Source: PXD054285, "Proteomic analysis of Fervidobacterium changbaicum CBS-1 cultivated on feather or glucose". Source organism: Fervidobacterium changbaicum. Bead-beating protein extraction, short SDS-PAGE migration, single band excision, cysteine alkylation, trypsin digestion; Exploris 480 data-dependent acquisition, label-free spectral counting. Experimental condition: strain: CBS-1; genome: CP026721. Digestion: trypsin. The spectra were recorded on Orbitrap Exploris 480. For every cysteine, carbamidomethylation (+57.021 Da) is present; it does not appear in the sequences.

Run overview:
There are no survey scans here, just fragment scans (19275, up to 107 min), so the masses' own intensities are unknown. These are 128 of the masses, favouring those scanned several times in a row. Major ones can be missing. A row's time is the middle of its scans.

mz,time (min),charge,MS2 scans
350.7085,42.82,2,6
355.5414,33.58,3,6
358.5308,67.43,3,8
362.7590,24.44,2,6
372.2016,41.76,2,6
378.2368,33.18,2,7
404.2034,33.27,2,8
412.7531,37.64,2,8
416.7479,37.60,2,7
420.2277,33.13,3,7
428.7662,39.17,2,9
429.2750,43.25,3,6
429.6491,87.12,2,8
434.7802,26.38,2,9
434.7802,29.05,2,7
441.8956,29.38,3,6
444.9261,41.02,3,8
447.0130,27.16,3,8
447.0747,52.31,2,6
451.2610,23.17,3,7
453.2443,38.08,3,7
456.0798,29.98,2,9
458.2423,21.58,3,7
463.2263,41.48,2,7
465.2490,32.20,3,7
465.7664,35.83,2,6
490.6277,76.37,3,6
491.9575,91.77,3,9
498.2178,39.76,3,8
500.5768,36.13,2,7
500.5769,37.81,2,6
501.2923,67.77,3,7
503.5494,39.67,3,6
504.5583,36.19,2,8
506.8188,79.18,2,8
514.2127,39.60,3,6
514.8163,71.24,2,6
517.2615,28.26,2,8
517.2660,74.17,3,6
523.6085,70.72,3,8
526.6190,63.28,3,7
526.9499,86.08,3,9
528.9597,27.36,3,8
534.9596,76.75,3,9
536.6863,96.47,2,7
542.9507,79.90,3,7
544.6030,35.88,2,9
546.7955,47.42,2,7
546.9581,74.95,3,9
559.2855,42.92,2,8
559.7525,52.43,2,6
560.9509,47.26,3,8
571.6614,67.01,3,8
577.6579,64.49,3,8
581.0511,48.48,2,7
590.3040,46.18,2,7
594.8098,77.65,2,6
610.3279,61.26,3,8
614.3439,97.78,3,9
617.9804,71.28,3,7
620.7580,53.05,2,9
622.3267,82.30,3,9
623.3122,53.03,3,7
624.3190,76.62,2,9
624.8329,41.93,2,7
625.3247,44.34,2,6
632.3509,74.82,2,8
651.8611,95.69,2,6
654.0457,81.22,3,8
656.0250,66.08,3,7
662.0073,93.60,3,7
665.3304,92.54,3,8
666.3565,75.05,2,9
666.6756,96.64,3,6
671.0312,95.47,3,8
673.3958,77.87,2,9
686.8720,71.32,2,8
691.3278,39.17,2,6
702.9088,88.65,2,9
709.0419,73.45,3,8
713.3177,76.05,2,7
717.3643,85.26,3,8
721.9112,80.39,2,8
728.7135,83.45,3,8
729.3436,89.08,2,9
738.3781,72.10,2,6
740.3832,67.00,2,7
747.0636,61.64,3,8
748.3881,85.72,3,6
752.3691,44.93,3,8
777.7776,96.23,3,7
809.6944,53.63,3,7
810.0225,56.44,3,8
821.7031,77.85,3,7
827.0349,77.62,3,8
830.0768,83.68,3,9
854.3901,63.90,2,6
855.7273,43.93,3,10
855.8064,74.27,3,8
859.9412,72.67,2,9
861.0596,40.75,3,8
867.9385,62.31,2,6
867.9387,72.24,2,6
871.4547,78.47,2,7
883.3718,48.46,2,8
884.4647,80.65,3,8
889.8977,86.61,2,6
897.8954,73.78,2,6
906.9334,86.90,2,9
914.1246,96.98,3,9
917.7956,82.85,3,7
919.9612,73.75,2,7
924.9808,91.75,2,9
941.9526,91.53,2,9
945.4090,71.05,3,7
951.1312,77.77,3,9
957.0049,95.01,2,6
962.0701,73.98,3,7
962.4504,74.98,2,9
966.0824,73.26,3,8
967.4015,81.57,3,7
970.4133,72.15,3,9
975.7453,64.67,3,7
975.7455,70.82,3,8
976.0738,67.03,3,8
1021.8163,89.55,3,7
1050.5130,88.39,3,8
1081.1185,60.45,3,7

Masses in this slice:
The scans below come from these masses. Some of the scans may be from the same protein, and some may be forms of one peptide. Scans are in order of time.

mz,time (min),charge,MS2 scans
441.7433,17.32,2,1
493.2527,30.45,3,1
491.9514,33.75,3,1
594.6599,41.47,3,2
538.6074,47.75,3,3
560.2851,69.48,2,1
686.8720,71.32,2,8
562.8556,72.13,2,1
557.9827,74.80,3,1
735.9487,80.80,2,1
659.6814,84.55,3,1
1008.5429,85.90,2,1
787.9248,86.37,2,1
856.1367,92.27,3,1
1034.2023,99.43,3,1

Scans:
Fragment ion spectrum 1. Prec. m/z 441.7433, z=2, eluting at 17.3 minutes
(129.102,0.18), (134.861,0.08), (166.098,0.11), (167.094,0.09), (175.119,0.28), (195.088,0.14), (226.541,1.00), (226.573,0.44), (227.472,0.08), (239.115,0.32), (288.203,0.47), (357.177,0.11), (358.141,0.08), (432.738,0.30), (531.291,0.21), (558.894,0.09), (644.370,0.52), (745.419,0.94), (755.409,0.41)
Proposed sequence: HTINELR (99%)
Assignments:
- y1, 175.119
- b2, 239.115
- y2, 288.203
- int. INE, 357.177
- precursor-H2O^2, 432.738
- y4, 531.291
- y5, 644.370
- y6, 745.419

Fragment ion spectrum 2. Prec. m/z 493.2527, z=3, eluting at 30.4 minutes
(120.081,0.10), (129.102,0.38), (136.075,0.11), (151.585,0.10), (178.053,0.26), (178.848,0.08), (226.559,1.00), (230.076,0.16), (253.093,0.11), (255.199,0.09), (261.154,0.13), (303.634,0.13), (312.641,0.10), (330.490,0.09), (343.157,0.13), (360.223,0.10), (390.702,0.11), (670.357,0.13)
Proposed sequence: HDGGKEALFYVNK (90%)
Assignments:
- immonium F, 120.081
- y1-H2O, 129.102
- immonium Y, 136.075
- int. DGG, 230.076
- b2, 253.093
- y2, 261.154
- b6-H2O^2, 303.634
- b6^2, 312.641
- y3, 360.223
- y5, 670.357

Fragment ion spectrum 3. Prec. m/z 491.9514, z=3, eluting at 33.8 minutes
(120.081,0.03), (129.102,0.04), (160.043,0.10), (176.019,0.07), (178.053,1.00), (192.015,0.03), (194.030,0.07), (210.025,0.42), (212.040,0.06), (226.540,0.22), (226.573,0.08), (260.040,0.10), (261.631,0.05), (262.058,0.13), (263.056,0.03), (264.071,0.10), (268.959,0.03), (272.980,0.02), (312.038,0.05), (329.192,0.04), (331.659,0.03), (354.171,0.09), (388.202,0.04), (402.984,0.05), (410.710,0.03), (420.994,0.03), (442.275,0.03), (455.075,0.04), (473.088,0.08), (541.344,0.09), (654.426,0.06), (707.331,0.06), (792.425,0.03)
Proposed sequence: RHNNANILVLPGR (90%)
Assignments:
- b4^2, 261.631
- y3, 329.192
- b6^2, 354.171
- b7^2, 410.710
- y4, 442.275
- y5, 541.344
- y6, 654.426
- b6, 707.331

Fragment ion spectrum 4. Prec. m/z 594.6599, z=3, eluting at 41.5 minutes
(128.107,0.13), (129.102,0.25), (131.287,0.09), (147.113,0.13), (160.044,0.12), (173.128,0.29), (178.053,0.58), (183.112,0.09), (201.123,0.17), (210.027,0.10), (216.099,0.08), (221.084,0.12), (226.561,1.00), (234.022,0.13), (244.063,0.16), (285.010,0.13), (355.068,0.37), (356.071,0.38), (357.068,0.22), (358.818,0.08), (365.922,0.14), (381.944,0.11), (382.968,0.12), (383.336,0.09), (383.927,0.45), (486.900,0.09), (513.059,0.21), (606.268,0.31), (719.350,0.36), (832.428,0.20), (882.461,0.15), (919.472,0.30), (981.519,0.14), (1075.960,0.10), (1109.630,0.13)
Proposed sequence: VTTGVSQKVDGYVTTVK (90%)
Assignments:
- y1-H2O, 129.102
- y1, 147.113
- a2, 173.128
- b2-H2O, 183.112
- b2, 201.123
- y8, 882.461
- y9, 981.519
- y10, 1109.630

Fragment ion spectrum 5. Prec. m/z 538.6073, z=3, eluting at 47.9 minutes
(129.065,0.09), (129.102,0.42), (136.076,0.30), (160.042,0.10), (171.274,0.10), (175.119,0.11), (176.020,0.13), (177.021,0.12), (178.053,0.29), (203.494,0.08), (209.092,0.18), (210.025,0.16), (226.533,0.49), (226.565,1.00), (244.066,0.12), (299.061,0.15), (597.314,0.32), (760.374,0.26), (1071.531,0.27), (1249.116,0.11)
Proposed sequence: NKDGKPDVYGFAFR (90%)
Assignments:
- immonium Y, 136.076
- y1, 175.119
- y5, 597.314
- y6, 760.374
- y9, 1071.531

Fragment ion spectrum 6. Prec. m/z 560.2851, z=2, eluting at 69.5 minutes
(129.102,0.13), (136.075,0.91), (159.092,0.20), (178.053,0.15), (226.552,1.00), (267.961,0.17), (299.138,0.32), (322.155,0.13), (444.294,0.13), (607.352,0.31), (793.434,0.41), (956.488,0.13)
Proposed sequence: YYWYVVAR (99%)
Assignments:
- immonium Y, 136.075
- immonium W, 159.092
- a2, 299.138
- y4, 444.294
- y5, 607.352
- y6, 793.434
- y7, 956.488

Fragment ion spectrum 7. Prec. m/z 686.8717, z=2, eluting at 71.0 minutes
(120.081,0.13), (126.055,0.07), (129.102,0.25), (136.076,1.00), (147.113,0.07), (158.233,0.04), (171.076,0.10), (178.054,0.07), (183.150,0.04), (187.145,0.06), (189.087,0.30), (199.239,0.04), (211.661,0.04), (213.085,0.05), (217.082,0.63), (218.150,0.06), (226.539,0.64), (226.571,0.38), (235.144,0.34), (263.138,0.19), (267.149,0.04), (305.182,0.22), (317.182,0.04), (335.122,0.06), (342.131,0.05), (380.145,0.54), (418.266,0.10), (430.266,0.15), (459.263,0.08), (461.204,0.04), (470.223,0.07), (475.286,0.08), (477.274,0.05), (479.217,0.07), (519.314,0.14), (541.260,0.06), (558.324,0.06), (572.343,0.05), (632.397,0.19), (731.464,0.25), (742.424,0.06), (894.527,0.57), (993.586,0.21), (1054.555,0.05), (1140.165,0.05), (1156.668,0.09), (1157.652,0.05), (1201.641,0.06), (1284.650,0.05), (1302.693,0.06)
Proposed sequence: SEYVYVITISAK (99%)
Assignments:
- y1-H2O, 129.102
- immonium Y, 136.076
- y1, 147.113
- a2, 189.087
- b2, 217.082
- y2, 218.150
- int. YV-CO, 235.144
- int. YV, 263.138
- y3, 305.182
- b3, 380.145
- y4, 418.266
- b4-H2O, 461.204
- b4, 479.217
- y5, 519.314
- y6, 632.397
- y7, 731.464
- y8, 894.527
- y9, 993.586
- y10, 1156.668

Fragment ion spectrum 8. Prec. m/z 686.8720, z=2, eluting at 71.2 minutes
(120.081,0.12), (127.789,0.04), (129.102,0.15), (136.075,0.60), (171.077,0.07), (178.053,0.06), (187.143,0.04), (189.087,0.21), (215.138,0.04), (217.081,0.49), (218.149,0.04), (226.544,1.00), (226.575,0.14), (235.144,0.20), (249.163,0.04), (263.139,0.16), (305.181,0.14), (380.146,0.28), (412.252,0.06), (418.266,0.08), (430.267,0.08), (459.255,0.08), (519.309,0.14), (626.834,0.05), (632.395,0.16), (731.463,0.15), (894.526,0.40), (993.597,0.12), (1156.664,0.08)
The same precursor as scan 7 and at about the same time. Recurring here: that scan's y3, y4, y5, y6, y7, y8, y9 and y10.
Proposed sequence: SEYVYVITISAK (99%)
Assignments:
- y1-H2O, 129.102
- immonium Y, 136.075
- int. IT-CO, 187.143
- a2, 189.087
- int. IT, 215.138
- b2, 217.081
- y2, 218.149
- int. YV-CO, 235.144
- int. YV, 263.139
- y3, 305.181
- b3, 380.146
- y4, 418.266
- y5, 519.309
- y6, 632.395
- y7, 731.463
- y8, 894.526
- y9, 993.597
- y10, 1156.664

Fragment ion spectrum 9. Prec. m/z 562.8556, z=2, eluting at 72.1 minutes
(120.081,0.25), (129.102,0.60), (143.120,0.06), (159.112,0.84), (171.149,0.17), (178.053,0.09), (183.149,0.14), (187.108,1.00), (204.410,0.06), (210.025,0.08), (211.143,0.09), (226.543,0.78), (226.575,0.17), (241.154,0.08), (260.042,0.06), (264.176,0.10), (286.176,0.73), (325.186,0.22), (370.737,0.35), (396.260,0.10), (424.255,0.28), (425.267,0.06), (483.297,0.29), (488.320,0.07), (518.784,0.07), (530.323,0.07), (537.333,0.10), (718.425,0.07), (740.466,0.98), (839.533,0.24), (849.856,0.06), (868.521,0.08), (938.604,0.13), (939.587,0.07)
Proposed sequence: SVVVPINVLGK (90%)
Assignments:
- y1-H2O, 129.102
- a2, 159.112
- int. PI-CO, 183.149
- b2, 187.108
- int. PI, 211.143
- b3, 286.176
- int. PIN, 325.186
- y7^2, 370.737
- int. VPIN, 424.255
- y5, 530.323
- y7, 740.466
- y8, 839.533
- y9, 938.604

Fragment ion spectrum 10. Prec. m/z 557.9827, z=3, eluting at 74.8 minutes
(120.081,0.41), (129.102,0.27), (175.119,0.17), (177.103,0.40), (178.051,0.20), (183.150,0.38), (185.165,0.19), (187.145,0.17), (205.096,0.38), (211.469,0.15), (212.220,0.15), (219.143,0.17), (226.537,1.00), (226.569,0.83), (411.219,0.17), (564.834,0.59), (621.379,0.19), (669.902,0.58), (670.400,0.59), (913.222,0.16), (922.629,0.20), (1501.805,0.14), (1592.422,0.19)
Proposed sequence: GFEPIFNGGIVIRPR (90%)
Assignments:
- immonium F, 120.081
- y1, 175.119
- a2, 177.103
- b2, 205.096
- y10^2, 564.834
- y11^2, 621.379
- y12^2, 669.902
- y12^2 13C, 670.400

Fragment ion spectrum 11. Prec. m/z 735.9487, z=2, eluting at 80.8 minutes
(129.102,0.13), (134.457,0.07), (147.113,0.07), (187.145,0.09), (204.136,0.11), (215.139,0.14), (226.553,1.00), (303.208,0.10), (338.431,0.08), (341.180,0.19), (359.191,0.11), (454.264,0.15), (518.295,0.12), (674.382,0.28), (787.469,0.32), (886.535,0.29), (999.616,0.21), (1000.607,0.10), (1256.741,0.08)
Proposed sequence: LTGSILVLGVTNVGK (99%)
Assignments:
- y1-H2O, 129.102
- y1, 147.113
- a2, 187.145
- y2, 204.136
- b2, 215.139
- y3, 303.208
- b4-H2O, 341.180
- b4, 359.191
- b5-H2O, 454.264
- y5, 518.295
- y7, 674.382
- y8, 787.469
- y9, 886.535
- y10, 999.616
- y13, 1256.741

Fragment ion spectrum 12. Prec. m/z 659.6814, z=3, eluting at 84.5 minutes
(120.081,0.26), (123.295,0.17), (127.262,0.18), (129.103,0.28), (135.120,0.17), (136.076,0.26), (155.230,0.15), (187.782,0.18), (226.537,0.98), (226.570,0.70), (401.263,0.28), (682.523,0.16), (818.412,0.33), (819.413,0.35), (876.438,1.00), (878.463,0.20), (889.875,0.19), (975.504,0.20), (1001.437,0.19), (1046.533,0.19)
Proposed sequence: YNQVEAILAVGGGSVVDSAK (90%)
Assignments:
- y1-H2O, 129.103
- immonium Y, 136.076
- b7, 818.412
- y9, 819.413
- y10, 876.438
- y11, 975.504
- y12, 1046.533

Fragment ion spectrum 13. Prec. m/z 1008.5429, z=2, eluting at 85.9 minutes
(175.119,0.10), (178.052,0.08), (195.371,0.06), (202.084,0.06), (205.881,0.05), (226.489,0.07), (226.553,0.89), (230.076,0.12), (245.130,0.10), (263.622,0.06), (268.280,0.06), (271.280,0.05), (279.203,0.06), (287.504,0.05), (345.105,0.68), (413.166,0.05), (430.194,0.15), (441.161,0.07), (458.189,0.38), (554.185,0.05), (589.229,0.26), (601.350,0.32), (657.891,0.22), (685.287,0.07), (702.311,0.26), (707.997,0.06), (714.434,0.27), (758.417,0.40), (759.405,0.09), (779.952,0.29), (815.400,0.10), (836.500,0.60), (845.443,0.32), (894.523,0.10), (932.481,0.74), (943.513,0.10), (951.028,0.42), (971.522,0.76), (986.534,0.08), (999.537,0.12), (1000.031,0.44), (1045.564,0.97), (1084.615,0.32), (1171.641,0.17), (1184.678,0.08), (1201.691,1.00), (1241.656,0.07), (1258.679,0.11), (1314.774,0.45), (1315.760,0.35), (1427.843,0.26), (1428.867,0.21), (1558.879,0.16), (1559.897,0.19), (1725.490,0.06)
Proposed sequence: no reliable match

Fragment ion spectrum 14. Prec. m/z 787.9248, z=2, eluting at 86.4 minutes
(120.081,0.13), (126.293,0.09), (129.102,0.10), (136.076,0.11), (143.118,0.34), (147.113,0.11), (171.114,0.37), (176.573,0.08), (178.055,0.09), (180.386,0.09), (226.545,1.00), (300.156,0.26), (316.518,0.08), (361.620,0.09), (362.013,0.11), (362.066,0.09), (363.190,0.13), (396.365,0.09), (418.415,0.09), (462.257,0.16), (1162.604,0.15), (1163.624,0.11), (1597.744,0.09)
Proposed sequence: GLELSTNLWVVSEK (90%)
Assignments:
- y1-H2O, 129.102
- a2, 143.118
- y1, 147.113
- b2, 171.114
- b3, 300.156
- y3, 363.190
- y4, 462.257
- y10, 1162.604

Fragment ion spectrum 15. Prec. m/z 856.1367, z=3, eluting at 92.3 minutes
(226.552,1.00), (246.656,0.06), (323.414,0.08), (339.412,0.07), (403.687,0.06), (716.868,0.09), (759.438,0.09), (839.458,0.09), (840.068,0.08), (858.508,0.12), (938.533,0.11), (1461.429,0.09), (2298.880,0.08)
Proposed sequence: RGEVVGIAGVAGNGQTELVEAITGLR (60%) or something unlisted (40%)
Assignments:
- y7, 759.438
- b9, 839.458
- y8, 858.508
- b10, 938.533

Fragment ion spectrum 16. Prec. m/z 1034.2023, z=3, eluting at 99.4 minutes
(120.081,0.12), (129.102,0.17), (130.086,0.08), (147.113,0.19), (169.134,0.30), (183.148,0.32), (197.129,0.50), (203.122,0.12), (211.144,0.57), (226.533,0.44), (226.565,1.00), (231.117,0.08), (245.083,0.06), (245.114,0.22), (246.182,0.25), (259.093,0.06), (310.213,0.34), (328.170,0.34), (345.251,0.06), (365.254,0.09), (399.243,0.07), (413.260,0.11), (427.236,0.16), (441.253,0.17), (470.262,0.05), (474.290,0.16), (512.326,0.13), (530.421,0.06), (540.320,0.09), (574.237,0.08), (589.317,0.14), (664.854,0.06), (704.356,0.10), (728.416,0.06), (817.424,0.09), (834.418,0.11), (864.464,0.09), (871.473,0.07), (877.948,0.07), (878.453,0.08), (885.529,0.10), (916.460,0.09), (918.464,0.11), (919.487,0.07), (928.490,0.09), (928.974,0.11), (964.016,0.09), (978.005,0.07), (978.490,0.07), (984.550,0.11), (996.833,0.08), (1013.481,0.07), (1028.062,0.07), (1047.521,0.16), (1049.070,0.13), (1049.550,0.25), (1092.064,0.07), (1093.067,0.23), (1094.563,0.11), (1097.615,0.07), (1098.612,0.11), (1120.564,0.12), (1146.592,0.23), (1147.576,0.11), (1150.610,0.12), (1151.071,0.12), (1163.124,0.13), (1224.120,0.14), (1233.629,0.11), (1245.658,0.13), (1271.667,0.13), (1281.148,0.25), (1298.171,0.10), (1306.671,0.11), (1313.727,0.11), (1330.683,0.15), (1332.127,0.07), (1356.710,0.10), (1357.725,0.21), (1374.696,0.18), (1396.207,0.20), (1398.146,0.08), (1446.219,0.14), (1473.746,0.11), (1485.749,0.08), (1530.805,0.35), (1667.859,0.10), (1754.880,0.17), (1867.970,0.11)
Proposed sequence: LPVMVNFDGFIISHGVEVVETLDDEVVK (99%)
Assignments:
- immonium F, 120.081
- y1-H2O, 129.102
- y1-NH3, 130.086
- y1, 147.113
- int. PV-CO, 169.134
- a2, 183.148
- int. PV, 197.129
- int. VM-CO, 203.122
- b2, 211.144
- int. VM, 231.117
- y2, 246.182
- b3, 310.213
- int. PVM, 328.170
- y3, 345.251
- a4, 413.260
- int. PVMV, 427.236
- b4, 441.253
- y4, 474.290
- a5, 512.326
- b5, 540.320
- y5, 589.317
- y6, 704.356
- y7, 817.424
- y15^2, 834.418
- y16^2, 877.948
- y16^2 13C, 878.453
- b8, 916.460
- y8, 918.464
- b17-H2O^2, 919.487
- b17^2, 928.490
- b18^2, 978.005
- y9, 1047.521
- b20^2, 1092.064
- y20^2, 1093.067
- b10, 1120.564
- y10, 1146.592
- y22^2, 1224.120
- b11, 1233.629
- y11, 1245.658
- y23^2, 1281.148
- y24^2, 1330.683
- y12-H2O, 1356.710
- y12, 1374.696
- y25^2, 1396.207
- y13, 1473.746
- y27-NH3^2, 1485.749
- y14, 1530.805
- y15, 1667.859
- y16, 1754.880
- y17, 1867.970

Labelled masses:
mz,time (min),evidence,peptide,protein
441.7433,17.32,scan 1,HTINELR,porA
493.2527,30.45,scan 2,HDGGKEALFYVNK,-
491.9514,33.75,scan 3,RHNNANILVLPGR,-
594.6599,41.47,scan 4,VTTGVSQKVDGYVTTVK,-
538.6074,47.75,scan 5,NKDGKPDVYGFAFR,-
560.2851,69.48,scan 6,YYWYVVAR,Fibronectin type III domain-containing protein (A0ABX5QT92)
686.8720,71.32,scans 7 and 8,SEYVYVITISAK,-
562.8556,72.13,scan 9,SVVVPINVLGK,Fibronectin type III domain-containing protein (A0ABX5QT92)
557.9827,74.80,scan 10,GFEPIFNGGIVIRPR,-
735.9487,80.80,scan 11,LTGSILVLGVTNVGK,-
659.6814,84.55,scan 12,YNQVEAILAVGGGSVVDSAK,-
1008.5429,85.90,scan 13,unknown,-
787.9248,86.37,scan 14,GLELSTNLWVVSEK,-
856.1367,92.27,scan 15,RGEVVGIAGVAGNGQTELVEAITGLR (uncertain),-
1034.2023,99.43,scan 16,LPVMVNFDGFIISHGVEVVETLDDEVVK,porA

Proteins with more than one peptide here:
- Scans 1 and 16: 2 peptides of Pyruvate synthase subunit PorA (porA, A0ABX5QS07). These scans cover residues 161-188 and 278-284 of its 389 residues.
- Scans 6 and 9: 2 peptides of Fibronectin type III domain-containing protein (CBS1_08430, A0ABX5QT92). These scans cover residues 694-712 of its 731 residues.